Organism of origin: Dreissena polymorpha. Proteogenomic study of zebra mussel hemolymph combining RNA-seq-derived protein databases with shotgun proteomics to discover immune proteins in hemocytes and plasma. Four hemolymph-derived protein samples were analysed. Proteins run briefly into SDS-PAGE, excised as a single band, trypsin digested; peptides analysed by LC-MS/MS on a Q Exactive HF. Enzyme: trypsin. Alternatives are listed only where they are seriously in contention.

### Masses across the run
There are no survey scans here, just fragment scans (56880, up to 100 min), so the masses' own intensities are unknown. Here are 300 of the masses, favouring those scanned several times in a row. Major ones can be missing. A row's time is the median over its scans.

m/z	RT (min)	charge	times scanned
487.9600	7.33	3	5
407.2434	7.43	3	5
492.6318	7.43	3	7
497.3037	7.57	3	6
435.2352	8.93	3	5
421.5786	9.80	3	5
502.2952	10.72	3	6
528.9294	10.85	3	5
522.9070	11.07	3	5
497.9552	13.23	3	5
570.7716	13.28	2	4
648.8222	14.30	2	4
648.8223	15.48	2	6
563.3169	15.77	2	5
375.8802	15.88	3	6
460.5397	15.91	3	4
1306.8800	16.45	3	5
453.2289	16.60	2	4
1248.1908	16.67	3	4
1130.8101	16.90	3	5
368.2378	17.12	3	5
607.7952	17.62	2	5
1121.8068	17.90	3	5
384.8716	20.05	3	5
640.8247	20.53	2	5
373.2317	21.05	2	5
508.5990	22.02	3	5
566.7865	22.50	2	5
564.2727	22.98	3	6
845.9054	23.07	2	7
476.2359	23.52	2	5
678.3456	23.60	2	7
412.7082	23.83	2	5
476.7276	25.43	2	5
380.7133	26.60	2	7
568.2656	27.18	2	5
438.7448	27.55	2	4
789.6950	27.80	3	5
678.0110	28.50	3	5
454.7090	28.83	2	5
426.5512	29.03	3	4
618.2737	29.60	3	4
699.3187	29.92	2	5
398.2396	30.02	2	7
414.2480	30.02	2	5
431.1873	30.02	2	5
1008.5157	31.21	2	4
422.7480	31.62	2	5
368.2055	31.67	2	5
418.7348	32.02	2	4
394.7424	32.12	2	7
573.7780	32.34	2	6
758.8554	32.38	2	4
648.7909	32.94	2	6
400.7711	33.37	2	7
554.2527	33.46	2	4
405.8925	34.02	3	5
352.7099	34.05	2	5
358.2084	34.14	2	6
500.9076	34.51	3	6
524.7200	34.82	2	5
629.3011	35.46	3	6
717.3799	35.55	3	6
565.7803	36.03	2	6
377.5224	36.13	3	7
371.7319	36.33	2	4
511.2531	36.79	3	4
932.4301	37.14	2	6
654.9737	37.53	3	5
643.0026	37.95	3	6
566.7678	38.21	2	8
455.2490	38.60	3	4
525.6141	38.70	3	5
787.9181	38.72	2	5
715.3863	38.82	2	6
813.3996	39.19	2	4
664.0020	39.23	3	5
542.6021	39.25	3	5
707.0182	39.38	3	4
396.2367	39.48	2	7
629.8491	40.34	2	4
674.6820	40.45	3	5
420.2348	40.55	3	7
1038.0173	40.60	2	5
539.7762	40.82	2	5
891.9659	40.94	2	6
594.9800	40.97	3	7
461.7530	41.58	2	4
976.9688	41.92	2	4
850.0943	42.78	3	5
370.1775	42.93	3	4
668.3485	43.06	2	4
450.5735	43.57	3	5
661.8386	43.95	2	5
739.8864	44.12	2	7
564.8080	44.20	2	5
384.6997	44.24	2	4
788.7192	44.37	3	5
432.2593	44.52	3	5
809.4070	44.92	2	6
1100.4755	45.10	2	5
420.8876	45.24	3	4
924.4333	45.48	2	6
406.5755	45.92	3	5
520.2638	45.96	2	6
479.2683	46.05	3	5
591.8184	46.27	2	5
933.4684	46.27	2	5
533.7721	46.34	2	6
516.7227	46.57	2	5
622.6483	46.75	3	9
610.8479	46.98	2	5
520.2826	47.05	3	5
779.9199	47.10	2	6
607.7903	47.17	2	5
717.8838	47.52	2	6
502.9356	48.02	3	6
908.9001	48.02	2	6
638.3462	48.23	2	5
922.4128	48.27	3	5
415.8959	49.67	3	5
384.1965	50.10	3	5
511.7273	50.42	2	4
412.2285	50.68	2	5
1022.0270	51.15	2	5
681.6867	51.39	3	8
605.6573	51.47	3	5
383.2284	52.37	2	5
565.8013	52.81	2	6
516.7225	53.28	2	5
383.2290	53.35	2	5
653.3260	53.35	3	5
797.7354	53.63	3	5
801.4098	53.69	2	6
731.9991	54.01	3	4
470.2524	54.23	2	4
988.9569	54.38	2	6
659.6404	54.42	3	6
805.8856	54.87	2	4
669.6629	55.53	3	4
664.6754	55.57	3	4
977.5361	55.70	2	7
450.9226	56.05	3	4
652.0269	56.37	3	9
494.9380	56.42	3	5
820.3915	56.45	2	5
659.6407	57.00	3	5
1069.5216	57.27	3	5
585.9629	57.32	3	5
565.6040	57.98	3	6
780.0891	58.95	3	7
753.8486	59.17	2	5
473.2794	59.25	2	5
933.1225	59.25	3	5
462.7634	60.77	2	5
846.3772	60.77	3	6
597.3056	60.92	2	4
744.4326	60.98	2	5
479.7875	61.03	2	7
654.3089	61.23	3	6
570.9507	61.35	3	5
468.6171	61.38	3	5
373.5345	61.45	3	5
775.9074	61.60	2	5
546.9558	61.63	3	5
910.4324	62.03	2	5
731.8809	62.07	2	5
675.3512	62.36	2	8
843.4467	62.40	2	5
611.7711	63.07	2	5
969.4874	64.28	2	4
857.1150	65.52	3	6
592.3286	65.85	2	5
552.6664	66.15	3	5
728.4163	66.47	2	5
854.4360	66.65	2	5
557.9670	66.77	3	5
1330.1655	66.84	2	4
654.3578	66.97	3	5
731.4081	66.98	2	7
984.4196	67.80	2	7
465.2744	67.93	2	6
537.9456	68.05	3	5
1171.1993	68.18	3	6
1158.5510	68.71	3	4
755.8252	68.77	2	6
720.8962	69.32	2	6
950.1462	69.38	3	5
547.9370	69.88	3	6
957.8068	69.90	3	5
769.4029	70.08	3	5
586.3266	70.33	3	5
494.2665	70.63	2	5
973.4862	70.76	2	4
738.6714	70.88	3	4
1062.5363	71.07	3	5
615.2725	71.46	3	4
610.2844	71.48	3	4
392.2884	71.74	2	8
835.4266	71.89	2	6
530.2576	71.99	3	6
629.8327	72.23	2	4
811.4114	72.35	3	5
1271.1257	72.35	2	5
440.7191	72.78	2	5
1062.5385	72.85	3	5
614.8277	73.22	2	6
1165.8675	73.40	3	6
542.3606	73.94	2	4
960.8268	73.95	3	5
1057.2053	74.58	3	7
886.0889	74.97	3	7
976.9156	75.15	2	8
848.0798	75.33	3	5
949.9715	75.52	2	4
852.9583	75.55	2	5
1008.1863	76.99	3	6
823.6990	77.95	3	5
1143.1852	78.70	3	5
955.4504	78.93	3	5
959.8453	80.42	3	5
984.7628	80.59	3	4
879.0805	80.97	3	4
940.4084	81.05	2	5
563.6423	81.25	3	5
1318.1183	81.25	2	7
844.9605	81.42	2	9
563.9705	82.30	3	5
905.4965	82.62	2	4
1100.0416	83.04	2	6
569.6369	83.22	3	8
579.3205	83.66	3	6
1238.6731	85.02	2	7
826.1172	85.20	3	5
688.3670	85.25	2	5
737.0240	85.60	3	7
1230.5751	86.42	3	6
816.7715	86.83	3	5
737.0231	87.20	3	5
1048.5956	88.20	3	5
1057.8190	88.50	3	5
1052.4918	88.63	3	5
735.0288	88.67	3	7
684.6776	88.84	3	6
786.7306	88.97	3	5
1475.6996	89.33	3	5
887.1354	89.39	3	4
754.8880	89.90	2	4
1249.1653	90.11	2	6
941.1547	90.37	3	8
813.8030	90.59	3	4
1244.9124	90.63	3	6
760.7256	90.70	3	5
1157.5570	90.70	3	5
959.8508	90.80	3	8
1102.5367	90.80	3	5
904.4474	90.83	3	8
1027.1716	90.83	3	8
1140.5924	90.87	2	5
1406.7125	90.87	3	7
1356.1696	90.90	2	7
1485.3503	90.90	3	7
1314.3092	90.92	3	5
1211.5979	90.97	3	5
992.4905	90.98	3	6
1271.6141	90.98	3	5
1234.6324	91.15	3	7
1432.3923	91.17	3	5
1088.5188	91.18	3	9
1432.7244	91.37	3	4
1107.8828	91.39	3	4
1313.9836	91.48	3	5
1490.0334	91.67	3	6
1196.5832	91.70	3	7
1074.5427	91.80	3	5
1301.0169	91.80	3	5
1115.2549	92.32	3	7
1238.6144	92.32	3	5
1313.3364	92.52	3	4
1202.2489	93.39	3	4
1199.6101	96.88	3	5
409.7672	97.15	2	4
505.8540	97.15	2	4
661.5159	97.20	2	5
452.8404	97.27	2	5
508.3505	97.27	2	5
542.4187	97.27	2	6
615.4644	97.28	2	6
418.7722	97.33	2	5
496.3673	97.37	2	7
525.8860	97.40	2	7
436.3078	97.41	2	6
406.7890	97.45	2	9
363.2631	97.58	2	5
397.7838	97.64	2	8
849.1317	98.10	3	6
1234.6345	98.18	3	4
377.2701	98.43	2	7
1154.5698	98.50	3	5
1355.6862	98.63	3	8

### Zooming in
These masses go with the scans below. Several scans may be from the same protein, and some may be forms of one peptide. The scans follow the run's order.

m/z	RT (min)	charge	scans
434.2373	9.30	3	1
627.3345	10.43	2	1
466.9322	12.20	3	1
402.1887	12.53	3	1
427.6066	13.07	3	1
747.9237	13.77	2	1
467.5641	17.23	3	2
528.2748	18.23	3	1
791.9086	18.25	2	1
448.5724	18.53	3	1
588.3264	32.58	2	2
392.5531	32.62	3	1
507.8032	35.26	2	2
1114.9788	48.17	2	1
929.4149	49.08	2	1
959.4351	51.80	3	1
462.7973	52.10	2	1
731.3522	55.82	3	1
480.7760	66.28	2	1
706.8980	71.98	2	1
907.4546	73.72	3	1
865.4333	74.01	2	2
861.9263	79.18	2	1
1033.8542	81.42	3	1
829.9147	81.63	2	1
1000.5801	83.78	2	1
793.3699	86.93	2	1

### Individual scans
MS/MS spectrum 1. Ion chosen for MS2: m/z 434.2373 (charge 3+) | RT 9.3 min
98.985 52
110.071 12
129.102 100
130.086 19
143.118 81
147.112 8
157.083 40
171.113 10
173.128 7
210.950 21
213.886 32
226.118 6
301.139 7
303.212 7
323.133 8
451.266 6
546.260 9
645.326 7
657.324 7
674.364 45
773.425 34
Best hit: AVDNKVNAADRK 0.99
Protein: Protein sleepless (DPMN_165756, A0A9D4EVI0)
Annotated peaks: 129.102 [y1-H2O], 143.118 [a2], 674.364 [y6], 773.425 [y7], 130.086 [y1-NH3], 171.113 [b2], 147.112 [y1], 303.212 [y2], 657.324 [y6-NH3], 451.266 [y8(2+)]

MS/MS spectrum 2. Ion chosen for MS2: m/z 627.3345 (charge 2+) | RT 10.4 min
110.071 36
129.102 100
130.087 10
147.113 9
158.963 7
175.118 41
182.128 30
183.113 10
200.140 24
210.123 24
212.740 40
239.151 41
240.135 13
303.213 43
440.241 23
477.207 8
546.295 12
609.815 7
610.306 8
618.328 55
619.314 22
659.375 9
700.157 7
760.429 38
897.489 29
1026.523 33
Best hit: QVEHTLNEKR 0.99
Protein: cAMP-dependent protein kinase (DPMN_091467, A0A9D4R011)
Annotated peaks: 618.328 [p-H2O(2+)], 303.213 [y2], 175.118 [y1], 760.429 [y6], 110.071 [H immonium], 1026.523 [y8], 897.489 [y7], 210.123 [b2-H2O], 200.140 [a2], 440.241 [y7-H2O(2+)], 546.295 [y4], 659.375 [y5], 477.207 [b4-NH3]

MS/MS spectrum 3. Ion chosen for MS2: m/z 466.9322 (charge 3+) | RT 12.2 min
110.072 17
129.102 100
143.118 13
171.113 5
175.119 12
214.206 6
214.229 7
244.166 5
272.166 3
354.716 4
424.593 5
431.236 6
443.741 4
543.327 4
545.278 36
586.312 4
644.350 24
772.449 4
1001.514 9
Best hit: VKAVDNKVNAANR 0.98
Protein: a variant or close relative of Protein sleepless (DPMN_165756, A0A9D4EVI0)
Annotated peaks: 545.278 [y5], 644.350 [y6], 175.119 [y1], 1001.514 [y9], 431.236 [y4], 586.312 [y11(2+)], 772.449 [y7], 443.741 [y8(2+)]

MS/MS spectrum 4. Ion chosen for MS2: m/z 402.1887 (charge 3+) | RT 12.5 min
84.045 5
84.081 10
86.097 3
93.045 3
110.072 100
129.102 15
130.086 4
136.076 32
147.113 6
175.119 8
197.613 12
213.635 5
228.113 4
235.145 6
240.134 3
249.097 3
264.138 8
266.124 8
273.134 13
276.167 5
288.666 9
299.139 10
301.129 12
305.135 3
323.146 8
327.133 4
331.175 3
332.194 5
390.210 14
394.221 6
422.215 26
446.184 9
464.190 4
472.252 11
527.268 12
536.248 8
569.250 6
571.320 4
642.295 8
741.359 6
Best hit: HYYVDHNTR 0.99
Protein: E3 ubiquitin-protein ligase (DPMN_175951, A0A9D4E927)
Annotated peaks: 110.072 [H immonium], 136.076 [Y immonium], 390.210 [y3], 273.134 [a2], 301.129 [b2], 527.268 [y4], 299.139 [YY-CO internal], 446.184 [b3-H2O], 264.138 [y4(2+)], 175.119 [y1], 642.295 [y5], 741.359 [y6], 276.167 [y2], 327.133 [YY internal], 464.190 [b3]

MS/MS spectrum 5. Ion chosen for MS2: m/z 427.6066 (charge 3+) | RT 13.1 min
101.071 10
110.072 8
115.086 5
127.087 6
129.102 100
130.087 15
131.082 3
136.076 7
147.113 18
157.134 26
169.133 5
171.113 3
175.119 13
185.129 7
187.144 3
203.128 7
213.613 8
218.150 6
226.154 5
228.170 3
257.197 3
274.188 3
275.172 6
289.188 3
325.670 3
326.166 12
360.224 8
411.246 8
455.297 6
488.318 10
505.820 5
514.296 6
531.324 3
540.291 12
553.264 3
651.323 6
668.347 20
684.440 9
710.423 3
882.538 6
Best hit: VK[Carbamyl]KPTPVKAAAK 0.40; alternatively [Carbamyl]-VKKPTPVKAAAK 0.25; alternatively VKK[Carbamyl]PTPVKAAAK 0.20
Protein: H15 domain-containing protein (DPMN_015106, A0A9D4S571)
Annotated peaks (top candidate): 129.102 [y1-H2O], 147.113 [y1], 130.087 [y1-NH3], 488.318 [y5], 684.440 [y7], 360.224 [y4], 218.150 [y2], 882.538 [y9], 127.087 [b2-H2O(2+)], 505.820 [y10(2+)], 289.188 [y3]

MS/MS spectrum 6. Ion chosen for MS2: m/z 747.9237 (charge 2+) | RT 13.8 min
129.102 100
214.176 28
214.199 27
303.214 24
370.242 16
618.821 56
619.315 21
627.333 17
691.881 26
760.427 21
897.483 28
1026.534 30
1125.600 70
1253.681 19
Against scan 2, this peptide measures about 241.18 Da heavier. The peaks in common include scan 2's y2, y6, y7 and y8.
Best hit: LKQVEHTLNEKR 0.98
Protein: cAMP-dependent protein kinase (DPMN_091467, A0A9D4R011)
Annotated peaks: 1125.600 [y9], 618.821 [y10-NH3(2+)], 1026.534 [y8], 897.483 [y7], 303.214 [y2], 760.427 [y6], 1253.681 [y10], 627.333 [y10(2+)], 370.242 [b3]

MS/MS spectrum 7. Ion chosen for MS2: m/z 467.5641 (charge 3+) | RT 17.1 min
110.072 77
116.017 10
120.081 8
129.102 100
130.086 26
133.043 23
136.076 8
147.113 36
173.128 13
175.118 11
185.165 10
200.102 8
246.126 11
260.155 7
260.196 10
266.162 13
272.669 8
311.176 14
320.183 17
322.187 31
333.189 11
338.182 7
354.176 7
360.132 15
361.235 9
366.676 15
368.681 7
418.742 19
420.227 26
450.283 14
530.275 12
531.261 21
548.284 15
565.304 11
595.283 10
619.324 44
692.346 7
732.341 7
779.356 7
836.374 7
Best hit: HKLADGC[Carbamidomethyl]AQC[Carbamidomethyl]LK 0.99
Protein: Protein sleepless (DPMN_165756, A0A9D4EVI0)
Annotated peaks: 129.102 [y1-H2O], 110.072 [H immonium], 619.324 [y5], 147.113 [y1], 420.227 [y3], 130.086 [y1-NH3], 133.043 [C(cam) immonium], 531.261 [y4-NH3], 548.284 [y4], 360.132 [C[Carbamidomethyl]AQ internal], 450.283 [b4], 266.162 [b2], 530.275 [y4-H2O], 565.304 [b5], 260.196 [y2], 361.235 [b3-H2O], 200.102 [AQ internal], 836.374 [y7], 779.356 [y6]

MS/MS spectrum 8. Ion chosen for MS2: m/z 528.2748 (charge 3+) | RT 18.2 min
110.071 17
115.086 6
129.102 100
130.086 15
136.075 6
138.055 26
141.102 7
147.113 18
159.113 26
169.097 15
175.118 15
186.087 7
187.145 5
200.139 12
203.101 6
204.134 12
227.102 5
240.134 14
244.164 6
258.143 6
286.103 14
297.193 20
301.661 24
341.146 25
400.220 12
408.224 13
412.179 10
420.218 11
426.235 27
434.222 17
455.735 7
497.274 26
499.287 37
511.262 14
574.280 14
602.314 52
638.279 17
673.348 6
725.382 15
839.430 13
Best hit: AAKEVPENAAPAKEAS 0.90
Protein: H15 domain-containing protein (DPMN_015106, A0A9D4S571)
Annotated peaks: 602.314 [y6], 499.287 [b5], 426.235 [PAKE internal], 497.274 [PAKEA internal], 341.146 [PEN internal], 301.661 [y6(2+)], 297.193 [PAK internal], 434.222 [y4], 725.382 [b7], 240.134 [AAP internal], 839.430 [b8], 400.220 [b4], 420.218 [b8(2+)], 455.735 [b9(2+)], 673.348 [y7], 115.086 [a2]

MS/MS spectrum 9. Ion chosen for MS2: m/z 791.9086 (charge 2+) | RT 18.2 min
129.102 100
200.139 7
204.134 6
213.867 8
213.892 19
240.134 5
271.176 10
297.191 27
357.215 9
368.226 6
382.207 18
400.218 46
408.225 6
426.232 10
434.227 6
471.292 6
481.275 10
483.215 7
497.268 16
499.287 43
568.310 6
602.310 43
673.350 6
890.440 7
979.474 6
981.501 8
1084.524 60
The same neutral mass as scan 8, in a different charge state and at about the same time. The peaks in common include that scan's b4, b5, y4, y6 and y7.
Best hit: AAKEVPENAAPAKEAS 0.90
Protein: H15 domain-containing protein (DPMN_015106, A0A9D4S571)
Annotated peaks: 1084.524 [y11], 400.218 [b4], 499.287 [b5], 602.310 [y6], 297.191 [PAK internal], 382.207 [b4-H2O], 497.268 [PAKEA internal], 426.232 [PAKE internal], 481.275 [b5-H2O], 271.176 [b3], 357.215 [KEV internal], 981.501 [b10], 200.139 [AK internal], 483.215 [PENAA internal], 673.350 [y7], 368.226 [APAK internal], 434.227 [y4], 471.292 [a5], 240.134 [AAP internal]

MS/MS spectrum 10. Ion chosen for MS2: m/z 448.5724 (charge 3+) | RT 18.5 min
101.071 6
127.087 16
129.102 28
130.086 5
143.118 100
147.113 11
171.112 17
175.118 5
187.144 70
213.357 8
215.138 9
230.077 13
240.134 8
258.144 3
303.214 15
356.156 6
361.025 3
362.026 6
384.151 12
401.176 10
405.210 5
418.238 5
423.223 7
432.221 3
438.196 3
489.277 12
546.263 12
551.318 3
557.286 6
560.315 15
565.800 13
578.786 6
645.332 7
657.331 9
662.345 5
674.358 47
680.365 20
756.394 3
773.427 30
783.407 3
Best hit: AVDNK[Carbamyl]VNAADRK 0.45; alternatively [Carbamyl]-AVDNKVNAADRK 0.40
Protein: Protein sleepless (DPMN_165756, A0A9D4EVI0)
Annotated peaks (top candidate): 143.118 [a2], 674.358 [y6], 773.427 [y7], 129.102 [y1-H2O], 171.112 [b2], 303.214 [y2], 560.315 [y5], 230.077 [DN internal], 489.277 [y4], 147.113 [y1], 401.176 [DNK[Carbamyl] internal], 657.331 [y6-NH3], 578.786 [y10-NH3(2+)], 418.238 [y3], 130.086 [y1-NH3], 756.394 [y7-NH3], 258.144 [a3]

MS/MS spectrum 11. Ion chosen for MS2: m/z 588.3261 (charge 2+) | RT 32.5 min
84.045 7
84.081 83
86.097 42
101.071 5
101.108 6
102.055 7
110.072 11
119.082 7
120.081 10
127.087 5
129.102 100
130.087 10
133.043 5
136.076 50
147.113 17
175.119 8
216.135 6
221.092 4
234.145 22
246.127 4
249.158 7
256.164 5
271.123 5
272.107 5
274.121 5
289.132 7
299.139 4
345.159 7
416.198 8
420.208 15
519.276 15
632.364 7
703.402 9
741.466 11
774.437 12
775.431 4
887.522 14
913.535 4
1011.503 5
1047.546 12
Best hit: KC[Carbamidomethyl]LAAIVGESK 0.99
Protein: Protein sleepless (DPMN_165756, A0A9D4EVI0)
Annotated peaks: 129.102 [y1-H2O], 84.081 [K-NH3 immonium], 86.097 [L/I immonium], 234.145 [y2], 147.113 [y1], 420.208 [y4], 519.276 [y5], 887.522 [y9], 774.437 [y8], 1047.546 [y10], 130.087 [y1-NH3], 703.402 [y7], 416.198 [C[Carbamidomethyl]LAA internal], 289.132 [b2], 102.055 [E immonium], 632.364 [y6], 345.159 [C[Carbamidomethyl]LA internal], 84.045 [E-H2O immonium], 101.108 [a1], 216.135 [y2-H2O], 133.043 [C(cam) immonium], 256.164 [LAA internal], 272.107 [b2-NH3], 271.123 [b2-H2O]

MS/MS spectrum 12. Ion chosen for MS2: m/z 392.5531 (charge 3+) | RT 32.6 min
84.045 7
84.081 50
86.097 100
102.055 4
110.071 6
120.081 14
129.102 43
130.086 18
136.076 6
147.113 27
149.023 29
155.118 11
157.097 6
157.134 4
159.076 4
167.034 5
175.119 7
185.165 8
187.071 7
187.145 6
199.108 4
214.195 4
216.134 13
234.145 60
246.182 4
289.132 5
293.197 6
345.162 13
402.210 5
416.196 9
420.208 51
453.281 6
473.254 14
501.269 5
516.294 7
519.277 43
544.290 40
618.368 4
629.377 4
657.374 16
The same neutral mass as scan 11, at another charge and at about the same time. Recurring here: that scan's b2, y1, y2, y4 and y5.
Best hit: KC[Carbamidomethyl]LAAIVGESK 0.99
Protein: Protein sleepless (DPMN_165756, A0A9D4EVI0)
Annotated peaks: 86.097 [L/I immonium], 234.145 [y2], 420.208 [y4], 84.081 [K-NH3 immonium], 129.102 [y1-H2O], 519.277 [y5], 544.290 [b5], 147.113 [y1], 130.086 [y1-NH3], 657.374 [b6], 473.254 [b4], 216.134 [y2-H2O], 416.196 [C[Carbamidomethyl]LAA internal], 84.045 [E-H2O immonium], 187.071 [GE internal], 516.294 [a5], 157.097 [VG internal], 289.132 [b2], 501.269 [y5-H2O], 629.377 [a6], 159.076 [GE-CO internal], 102.055 [E immonium]

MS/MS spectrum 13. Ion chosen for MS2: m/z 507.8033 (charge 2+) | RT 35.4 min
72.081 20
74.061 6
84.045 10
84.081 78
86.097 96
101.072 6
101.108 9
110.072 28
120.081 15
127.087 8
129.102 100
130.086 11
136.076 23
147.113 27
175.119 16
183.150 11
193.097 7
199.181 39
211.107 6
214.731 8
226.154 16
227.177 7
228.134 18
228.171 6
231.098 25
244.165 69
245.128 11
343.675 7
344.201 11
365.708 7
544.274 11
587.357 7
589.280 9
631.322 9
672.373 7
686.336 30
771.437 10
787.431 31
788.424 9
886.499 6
Best hit: KVEAPFVPK 0.99
Protein: cAMP-dependent protein kinase (DPMN_091467, A0A9D4R011)
Annotated peaks: 129.102 [y1-H2O], 84.081 [K-NH3 immonium], 244.165 [y2], 787.431 [y7], 147.113 [y1], 72.081 [V immonium], 226.154 [y2-H2O], 120.081 [F immonium], 130.086 [y1-NH3], 771.437 [b7], 84.045 [E-H2O immonium], 101.108 [a1], 672.373 [b6], 587.357 [y5], 886.499 [y8], 228.171 [b2]

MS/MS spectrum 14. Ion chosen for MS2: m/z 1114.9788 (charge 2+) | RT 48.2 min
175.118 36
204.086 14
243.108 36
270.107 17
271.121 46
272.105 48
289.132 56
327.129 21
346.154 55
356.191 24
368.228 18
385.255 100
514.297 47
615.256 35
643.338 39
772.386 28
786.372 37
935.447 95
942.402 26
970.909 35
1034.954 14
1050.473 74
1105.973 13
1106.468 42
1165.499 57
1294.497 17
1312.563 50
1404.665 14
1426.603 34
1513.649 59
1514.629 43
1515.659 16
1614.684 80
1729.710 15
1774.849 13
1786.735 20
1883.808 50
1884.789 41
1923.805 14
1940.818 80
Best hit: C[Carbamidomethyl]KGPGDTSNFDDYEEEPLR 0.99
Protein: cAMP-dependent protein kinase (DPMN_091467, A0A9D4R011)
Annotated peaks: 385.255 [y3], 935.447 [y7], 1940.818 [y17], 1614.684 [y13], 1050.473 [y8], 1513.649 [y12], 1165.499 [y9], 289.132 [b2], 346.154 [b3], 1312.563 [y10], 1883.808 [y16], 272.105 [b2-NH3], 514.297 [y4], 271.121 [b2-H2O], 1106.468 [p-NH3(2+)], 643.338 [y5], 175.118 [y1], 970.909 [y17(2+)], 615.256 [b6], 1426.603 [y11], 772.386 [y6], 942.402 [y16(2+)], 327.129 [GPGD internal], 1786.735 [y15], 368.228 [y3-NH3], 270.107 [PGD internal], 1294.497 [b12], 1729.710 [y14], 1034.954 [y18(2+)], 1923.805 [y17-NH3], 1105.973 [p-H2O(2+)]

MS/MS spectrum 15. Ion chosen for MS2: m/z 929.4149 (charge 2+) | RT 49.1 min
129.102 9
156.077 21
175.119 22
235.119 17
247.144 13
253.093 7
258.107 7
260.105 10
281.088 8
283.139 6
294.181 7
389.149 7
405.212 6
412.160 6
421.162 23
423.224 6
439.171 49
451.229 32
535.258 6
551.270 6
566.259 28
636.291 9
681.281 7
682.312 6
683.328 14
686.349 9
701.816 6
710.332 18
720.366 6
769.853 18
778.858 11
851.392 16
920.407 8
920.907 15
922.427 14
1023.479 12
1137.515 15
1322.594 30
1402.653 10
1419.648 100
Best hit: WDHPGQNTAGLDDFER 0.99
Protein: cAMP-dependent protein kinase (DPMN_091467, A0A9D4R011)
Annotated peaks: 1419.648 [y13], 439.171 [b3], 451.229 [y3], 1322.594 [y12], 566.259 [y4], 421.162 [b3-H2O], 175.119 [y1], 710.332 [y13(2+)], 769.853 [y14-H2O(2+)], 235.119 [HP internal], 851.392 [y7], 1137.515 [y10], 920.907 [p-NH3(2+)], 922.427 [y8], 1023.479 [y9], 778.858 [y14(2+)], 920.407 [p-H2O(2+)], 681.281 [y5], 253.093 [DH internal], 283.139 [PGQ internal], 701.816 [y13-NH3(2+)]

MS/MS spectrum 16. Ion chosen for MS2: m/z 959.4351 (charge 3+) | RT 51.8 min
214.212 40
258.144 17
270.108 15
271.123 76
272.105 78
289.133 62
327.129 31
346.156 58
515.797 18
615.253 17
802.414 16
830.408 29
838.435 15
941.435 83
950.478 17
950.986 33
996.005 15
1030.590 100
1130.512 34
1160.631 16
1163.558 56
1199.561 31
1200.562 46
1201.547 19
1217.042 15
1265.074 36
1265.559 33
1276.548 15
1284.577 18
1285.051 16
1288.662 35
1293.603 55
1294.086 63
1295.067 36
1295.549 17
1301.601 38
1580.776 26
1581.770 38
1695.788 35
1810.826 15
Best hit: C[Carbamidomethyl]KGPGDTSNFDDYEEEPLRISSTEK isolated at M+2 0.90
Protein: cAMP-dependent protein kinase (DPMN_091467, A0A9D4R011)
Annotated peaks: 1030.590 [y9], 272.105 [b2-NH3], 271.123 [b2-H2O], 289.133 [b2], 346.156 [b3], 1581.770 [y13 isotope], 1265.074 [y22(2+)], 1288.662 [y11], 1695.788 [y14], 1130.512 [y19(2+)], 327.129 [GPGD internal], 1580.776 [y13], 1284.577 [y23-H2O(2+)], 515.797 [y9(2+)], 258.144 [y2-H2O], 615.253 [b6], 1285.051 [y23-NH3(2+)], 270.108 [PGD internal], 1810.826 [y15]

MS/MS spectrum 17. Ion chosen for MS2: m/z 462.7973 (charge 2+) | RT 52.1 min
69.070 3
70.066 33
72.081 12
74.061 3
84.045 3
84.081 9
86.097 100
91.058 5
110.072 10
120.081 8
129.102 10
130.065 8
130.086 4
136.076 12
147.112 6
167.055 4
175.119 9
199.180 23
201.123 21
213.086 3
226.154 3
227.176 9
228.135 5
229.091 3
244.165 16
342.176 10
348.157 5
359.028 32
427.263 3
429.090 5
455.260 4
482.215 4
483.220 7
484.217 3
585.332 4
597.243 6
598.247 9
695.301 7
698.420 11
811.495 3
Best hit: ILLNNLPK 0.99
Protein: Vps53 N-terminal domain-containing protein (DPMN_011904, A0A9D4S2W5)
Annotated peaks: 86.097 [L/I immonium], 70.066 [P immonium], 199.180 [a2], 244.165 [y2], 698.420 [y6], 129.102 [y1-H2O], 342.176 [LNN internal], 227.176 [b2], 84.081 [K-NH3 immonium], 147.112 [y1], 228.135 [LN internal], 455.260 [LLNN internal], 585.332 [y5], 130.086 [y1-NH3], 226.154 [y2-H2O], 811.495 [y7], 229.091 [NN internal]

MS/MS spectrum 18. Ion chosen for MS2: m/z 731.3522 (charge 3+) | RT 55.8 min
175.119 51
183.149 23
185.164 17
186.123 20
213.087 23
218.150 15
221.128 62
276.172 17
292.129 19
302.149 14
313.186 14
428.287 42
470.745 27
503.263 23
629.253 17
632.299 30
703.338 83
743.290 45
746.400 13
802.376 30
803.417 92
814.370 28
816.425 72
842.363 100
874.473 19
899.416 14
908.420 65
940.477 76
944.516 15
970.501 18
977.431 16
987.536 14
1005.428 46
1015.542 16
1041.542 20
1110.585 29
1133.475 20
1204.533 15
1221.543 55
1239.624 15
Best hit: TFKPDFGC[Carbamidomethyl]EGIHGGNMLGVR 0.90
Protein: Coatomer WD associated region domain-containing protein (DPMN_161814, A0A9D4END0)
Annotated peaks: 803.417 [y8], 940.477 [y9], 908.420 [y17(2+)], 221.128 [a2], 175.119 [y1], 802.376 [y15(2+)], 1110.585 [y11], 470.745 [y9(2+)], 1239.624 [y12], 899.416 [y17-H2O(2+)], 746.400 [y7]

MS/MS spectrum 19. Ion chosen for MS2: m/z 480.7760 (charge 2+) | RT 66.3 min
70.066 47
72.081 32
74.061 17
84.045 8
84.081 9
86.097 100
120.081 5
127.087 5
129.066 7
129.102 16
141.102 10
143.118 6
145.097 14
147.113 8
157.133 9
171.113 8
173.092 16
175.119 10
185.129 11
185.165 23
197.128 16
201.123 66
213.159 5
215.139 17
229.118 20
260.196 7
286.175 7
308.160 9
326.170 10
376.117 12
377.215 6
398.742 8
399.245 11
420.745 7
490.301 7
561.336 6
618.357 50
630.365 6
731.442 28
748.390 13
Best hit: VLMEDILK 0.90
Protein: Dynamin-type G domain-containing protein (DPMN_047743, A0A9D4HZF3)
Annotated peaks: 86.097 [L/I immonium], 72.081 [V immonium], 185.165 [a2], 129.102 [y1-H2O], 748.390 [y6], 376.117 [MED internal], 84.081 [K-NH3 immonium], 147.113 [y1], 84.045 [E-H2O immonium], 260.196 [y2], 213.159 [b2]
Apparently also in the isolation window: DIIGALTTR, 2+, precursor 480.28. Ions: 175.119 [y1], 229.118 [b2], 377.215 [y3], 490.301 [y4], 561.336 [y5], 618.357 [y6], 731.442 [y7]

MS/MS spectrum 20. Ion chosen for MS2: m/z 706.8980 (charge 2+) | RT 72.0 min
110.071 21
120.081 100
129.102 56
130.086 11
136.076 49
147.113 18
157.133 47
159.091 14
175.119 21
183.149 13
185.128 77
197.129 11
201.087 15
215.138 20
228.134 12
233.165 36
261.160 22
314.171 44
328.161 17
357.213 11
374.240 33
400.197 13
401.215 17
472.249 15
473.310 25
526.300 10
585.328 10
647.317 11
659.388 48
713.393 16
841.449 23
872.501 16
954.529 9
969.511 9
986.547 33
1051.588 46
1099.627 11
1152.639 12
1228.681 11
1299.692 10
Best hit: IAEINNVWVNLK 0.99
Protein: Uncharacterized protein (DPMN_099615, A0A9D4LEF6)
Annotated peaks: 185.128 [b2], 129.102 [y1-H2O], 659.388 [y5], 157.133 [a2], 314.171 [b3], 986.547 [y8], 374.240 [y3], 473.310 [y4], 147.113 [y1], 328.161 [NNV internal], 872.501 [y7], 201.087 [AE internal], 159.091 [W immonium], 400.197 [NVW internal], 228.134 [IN internal], 1099.627 [y9], 1228.681 [y10], 130.086 [y1-NH3], 357.213 [y3-NH3], 969.511 [y8-NH3]

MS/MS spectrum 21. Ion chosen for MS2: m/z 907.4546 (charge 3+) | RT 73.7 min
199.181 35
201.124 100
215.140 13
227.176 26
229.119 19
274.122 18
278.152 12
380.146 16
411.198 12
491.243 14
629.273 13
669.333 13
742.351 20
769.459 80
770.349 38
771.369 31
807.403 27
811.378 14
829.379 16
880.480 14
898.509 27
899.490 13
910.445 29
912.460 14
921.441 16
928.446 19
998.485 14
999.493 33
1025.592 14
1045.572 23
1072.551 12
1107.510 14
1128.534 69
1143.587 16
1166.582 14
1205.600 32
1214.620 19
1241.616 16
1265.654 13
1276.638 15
Best hit: AYHEQLSVAEITTAC[Carbamidomethyl]FEPANQLVK isolated at M+1 0.90
Protein: Tubulin alpha chain (DPMN_058801, A0A9D4C2S2)
Annotated peaks: 201.124 [LS internal], 769.459 [y7], 1128.534 [b10], 999.493 [b9], 1205.600 [y10], 910.445 [b8-H2O], 898.509 [y8], 1045.572 [y9], 742.351 [b6], 928.446 [b8], 829.379 [b7], 1241.616 [b11], 1276.638 [y11], 880.480 [y8-H2O], 811.378 [b7-H2O], 491.243 [b9-H2O(2+)], 629.273 [b5], 215.140 [IT internal], 411.198 [PANQ internal]

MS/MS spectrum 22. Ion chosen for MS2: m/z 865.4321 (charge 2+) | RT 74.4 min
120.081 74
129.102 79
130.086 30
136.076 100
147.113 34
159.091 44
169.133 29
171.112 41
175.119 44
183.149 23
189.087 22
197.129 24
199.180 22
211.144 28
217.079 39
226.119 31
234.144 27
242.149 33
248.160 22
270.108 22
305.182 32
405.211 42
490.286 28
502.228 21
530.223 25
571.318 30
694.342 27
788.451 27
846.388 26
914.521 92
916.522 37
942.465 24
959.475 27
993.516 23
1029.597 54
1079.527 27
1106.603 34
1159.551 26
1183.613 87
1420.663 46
Best hit: LPVGGFAELMGSNGPQR 0.90
Protein: E3 ubiquitin-protein ligase (DPMN_175951, A0A9D4E927)
Annotated peaks: 120.081 [F immonium], 1420.663 [y14], 175.119 [y1], 571.318 [b6], 211.144 [b2], 959.475 [y9], 846.388 [y8], 1159.551 [y11], 183.149 [a2]

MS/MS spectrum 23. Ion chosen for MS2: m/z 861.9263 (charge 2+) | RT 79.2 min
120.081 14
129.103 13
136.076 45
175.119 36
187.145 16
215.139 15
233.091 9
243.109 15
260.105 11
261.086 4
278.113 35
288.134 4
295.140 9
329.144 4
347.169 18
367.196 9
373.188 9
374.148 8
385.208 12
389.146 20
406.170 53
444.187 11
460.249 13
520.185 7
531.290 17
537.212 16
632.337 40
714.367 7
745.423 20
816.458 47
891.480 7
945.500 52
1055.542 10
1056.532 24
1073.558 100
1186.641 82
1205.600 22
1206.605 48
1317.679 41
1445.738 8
Best hit: YNQMIQEAITALGDR 0.99
Protein: H15 domain-containing protein (DPMN_015106, A0A9D4S571)
Annotated peaks: 1073.558 [y10], 1186.641 [y11], 406.170 [b3], 945.500 [y9], 816.458 [y8], 136.076 [Y immonium], 1317.679 [y12], 632.337 [y6], 175.119 [y1], 278.113 [b2], 1056.532 [y10-NH3], 389.146 [b3-NH3], 745.423 [y7], 347.169 [y3], 531.290 [y5], 537.212 [b4], 187.145 [IT-CO internal], 243.109 [NQ internal], 215.139 [IT internal], 460.249 [y4], 260.105 [b2-H2O], 1055.542 [y10-H2O], 373.188 [QMI internal], 374.148 [NQM internal], 1445.738 [y13], 520.185 [b4-NH3], 714.367 [y13-H2O(2+)], 261.086 [b2-NH3], 329.144 [QEA internal]

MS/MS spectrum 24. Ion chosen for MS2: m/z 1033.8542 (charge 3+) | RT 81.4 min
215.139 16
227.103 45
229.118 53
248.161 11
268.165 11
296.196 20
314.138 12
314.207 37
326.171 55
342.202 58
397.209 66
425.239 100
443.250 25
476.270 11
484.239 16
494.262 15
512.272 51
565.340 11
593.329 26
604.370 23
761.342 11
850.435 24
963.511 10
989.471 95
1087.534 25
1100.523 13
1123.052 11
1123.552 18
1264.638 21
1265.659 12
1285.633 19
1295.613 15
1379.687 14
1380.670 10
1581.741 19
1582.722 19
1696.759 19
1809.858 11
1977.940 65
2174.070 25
Best hit: [Acetyl]-SVITSPEVAPVPAIDSDDTEAIMDKVETK 0.90
Protein: H15 domain-containing protein (DPMN_015106, A0A9D4S571)
Annotated peaks: 425.239 [b4-H2O], 989.471 [y18(2+)], 397.209 [PEVA internal], 1977.940 [y18], 342.202 [b3], 326.171 [PEV internal], 229.118 [b2], 512.272 [b5-H2O], 227.103 [PE internal], 314.207 [a3], 593.329 [PEVAPV internal], 2174.070 [y20], 443.250 [b4], 1087.534 [y20(2+)], 850.435 [y7], 604.370 [y5], 1264.638 [y11], 1581.741 [y14], 1285.633 [y24(2+)], 1696.759 [y15], 1123.552 [y21(2+) isotope], 215.139 [IT internal], 484.239 [PAIDS internal], 494.262 [PEVAP internal], 1379.687 [y12], 268.165 [VAP internal], 1809.858 [y16], 248.161 [y2], 476.270 [y4], 1123.052 [y21(2+)], 963.511 [y8]

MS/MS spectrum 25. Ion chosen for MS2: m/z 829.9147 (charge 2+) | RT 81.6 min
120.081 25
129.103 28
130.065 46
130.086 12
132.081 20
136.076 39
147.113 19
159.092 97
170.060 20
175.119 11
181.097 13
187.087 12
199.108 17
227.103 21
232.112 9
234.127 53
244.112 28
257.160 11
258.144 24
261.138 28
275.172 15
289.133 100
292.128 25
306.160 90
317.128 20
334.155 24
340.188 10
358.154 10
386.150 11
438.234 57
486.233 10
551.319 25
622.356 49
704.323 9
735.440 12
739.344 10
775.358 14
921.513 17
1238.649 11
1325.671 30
Best hit: WFSTTDWIAIYQK 0.99
Protein: cAMP-dependent protein kinase (DPMN_091467, A0A9D4R011)
Annotated peaks: 159.092 [W immonium], 306.160 [a2], 438.234 [y3], 622.356 [y5], 136.076 [Y immonium], 1325.671 [y11], 129.103 [y1-H2O], 292.128 [YQ internal], 120.081 [F immonium], 551.319 [y4], 258.144 [y2-NH3], 334.155 [b2], 147.113 [y1], 921.513 [y7], 275.172 [y2], 735.440 [y6], 130.086 [y1-NH3], 1238.649 [y10], 257.160 [y2-H2O], 486.233 [DWIA internal]

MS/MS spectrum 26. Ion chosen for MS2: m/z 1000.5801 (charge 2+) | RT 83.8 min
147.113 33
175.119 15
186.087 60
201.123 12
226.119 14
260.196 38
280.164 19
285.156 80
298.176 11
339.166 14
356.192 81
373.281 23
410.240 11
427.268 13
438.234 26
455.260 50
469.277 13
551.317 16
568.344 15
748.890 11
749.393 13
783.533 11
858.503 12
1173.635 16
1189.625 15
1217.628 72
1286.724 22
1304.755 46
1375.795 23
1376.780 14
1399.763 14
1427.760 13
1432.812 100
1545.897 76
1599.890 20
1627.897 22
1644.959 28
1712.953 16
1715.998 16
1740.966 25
Best hit: [Carbamyl]-QLASALSNVKLKESSLIR 0.40
Protein: Dynamin-type G domain-containing protein (DPMN_047743, A0A9D4HZF3), if the peptide is right
Annotated peaks: 356.192 [b3], 285.156 [b2], 1644.959 [y15], 1715.998 [y16], 1712.953 [b16], 175.119 [y1], 339.166 [b3-NH3], 858.503 [y16(2+)]

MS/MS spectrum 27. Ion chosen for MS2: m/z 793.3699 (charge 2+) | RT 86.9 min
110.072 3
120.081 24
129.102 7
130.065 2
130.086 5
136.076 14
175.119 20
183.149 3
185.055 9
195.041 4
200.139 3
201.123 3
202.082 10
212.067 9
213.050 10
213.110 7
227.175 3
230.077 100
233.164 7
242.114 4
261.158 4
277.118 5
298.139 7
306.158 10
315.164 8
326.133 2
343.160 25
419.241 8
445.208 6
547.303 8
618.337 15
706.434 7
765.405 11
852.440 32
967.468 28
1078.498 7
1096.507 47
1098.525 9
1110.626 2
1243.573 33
Best hit: DNLFEDSFAQIMR 0.99
Protein: E3 ubiquitin-protein ligase (DPMN_175951, A0A9D4E927)
Annotated peaks: 230.077 [b2], 1096.507 [y9], 1243.573 [y10], 852.440 [y7], 967.468 [y8], 343.160 [b3], 120.081 [F immonium], 175.119 [y1], 618.337 [y5], 765.405 [y6], 202.082 [a2], 213.050 [b2-NH3], 306.158 [y2], 212.067 [b2-H2O], 315.164 [a3], 419.241 [y3], 547.303 [y4], 233.164 [LF-CO internal], 1078.498 [y9-H2O], 277.118 [FE internal], 261.158 [LF internal], 326.133 [b3-NH3]

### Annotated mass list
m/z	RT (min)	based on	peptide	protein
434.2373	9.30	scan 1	AVDNKVNAADRK	Protein sleepless (A0A9D4EVI0)
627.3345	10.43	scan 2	QVEHTLNEKR	cAMP-dependent protein kinase (A0A9D4R011)
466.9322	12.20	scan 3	VKAVDNKVNAANR	a variant or close relative of Protein sleepless (A0A9D4EVI0)
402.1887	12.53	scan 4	HYYVDHNTR	E3 ubiquitin-protein ligase (A0A9D4E927)
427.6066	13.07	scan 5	VK[Carbamyl]KPTPVKAAAK (site uncertain)	H15 domain-containing protein (A0A9D4S571)
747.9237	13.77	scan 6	LKQVEHTLNEKR	cAMP-dependent protein kinase (A0A9D4R011)
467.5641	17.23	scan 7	HKLADGC[Carbamidomethyl]AQC[Carbamidomethyl]LK	Protein sleepless (A0A9D4EVI0)
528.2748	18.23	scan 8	AAKEVPENAAPAKEAS	H15 domain-containing protein (A0A9D4S571)
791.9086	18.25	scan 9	AAKEVPENAAPAKEAS	H15 domain-containing protein (A0A9D4S571)
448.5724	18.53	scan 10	AVDNK[Carbamyl]VNAADRK (site uncertain)	Protein sleepless (A0A9D4EVI0)
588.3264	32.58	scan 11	KC[Carbamidomethyl]LAAIVGESK	Protein sleepless (A0A9D4EVI0)
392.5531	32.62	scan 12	KC[Carbamidomethyl]LAAIVGESK	Protein sleepless (A0A9D4EVI0)
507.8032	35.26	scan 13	KVEAPFVPK	cAMP-dependent protein kinase (A0A9D4R011)
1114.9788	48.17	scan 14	C[Carbamidomethyl]KGPGDTSNFDDYEEEPLR	cAMP-dependent protein kinase (A0A9D4R011)
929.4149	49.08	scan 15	WDHPGQNTAGLDDFER	cAMP-dependent protein kinase (A0A9D4R011)
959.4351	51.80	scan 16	C[Carbamidomethyl]KGPGDTSNFDDYEEEPLRISSTEK isolated at M+2	cAMP-dependent protein kinase (A0A9D4R011)
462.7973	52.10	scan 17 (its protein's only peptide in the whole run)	ILLNNLPK	Vps53 N-terminal domain-containing protein (A0A9D4S2W5) (rests on one peptide)
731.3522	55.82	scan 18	TFKPDFGC[Carbamidomethyl]EGIHGGNMLGVR	Coatomer WD associated region domain-containing protein (A0A9D4END0)
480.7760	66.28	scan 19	VLMEDILK	Dynamin-type G domain-containing protein (A0A9D4HZF3)
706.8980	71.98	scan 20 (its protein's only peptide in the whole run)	IAEINNVWVNLK	Uncharacterized protein (A0A9D4LEF6) (rests on one peptide)
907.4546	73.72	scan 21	AYHEQLSVAEITTAC[Carbamidomethyl]FEPANQLVK isolated at M+1	Tubulin alpha chain (A0A9D4C2S2)
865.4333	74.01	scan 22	LPVGGFAELMGSNGPQR	E3 ubiquitin-protein ligase (A0A9D4E927)
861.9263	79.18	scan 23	YNQMIQEAITALGDR	H15 domain-containing protein (A0A9D4S571)
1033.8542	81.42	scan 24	[Acetyl]-SVITSPEVAPVPAIDSDDTEAIMDKVETK	H15 domain-containing protein (A0A9D4S571)
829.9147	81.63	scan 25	WFSTTDWIAIYQK	cAMP-dependent protein kinase (A0A9D4R011)
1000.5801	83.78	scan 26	[Carbamyl]-QLASALSNVKLKESSLIR (only a guess)	Dynamin-type G domain-containing protein (A0A9D4HZF3), if the peptide is right
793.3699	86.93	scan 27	DNLFEDSFAQIMR	E3 ubiquitin-protein ligase (A0A9D4E927)

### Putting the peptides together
- Scans 1, 3, 7, 10, 11 and 12: 4 peptides of Protein sleepless (DPMN_165756, A0A9D4EVI0) or of its close relatives.
- Scans 2, 6, 13, 14, 15, 16 and 25: 7 peptides of cAMP-dependent protein kinase (DPMN_091467, A0A9D4R011). These scans cover residues 33-48, 85-96 and 299-345 of its 353 residues.
- Scans 4, 22 and 27: 3 peptides of E3 ubiquitin-protein ligase (DPMN_175951, A0A9D4E927). These scans cover residues 253-261, 470-482 and 752-768 of its 818 residues.
- Scans 5, 8, 9, 23 and 24: 4 peptides of H15 domain-containing protein (DPMN_015106, A0A9D4S571). These scans cover residues 2-30, 72-86, 163-174 and 276-291 of its 291 residues.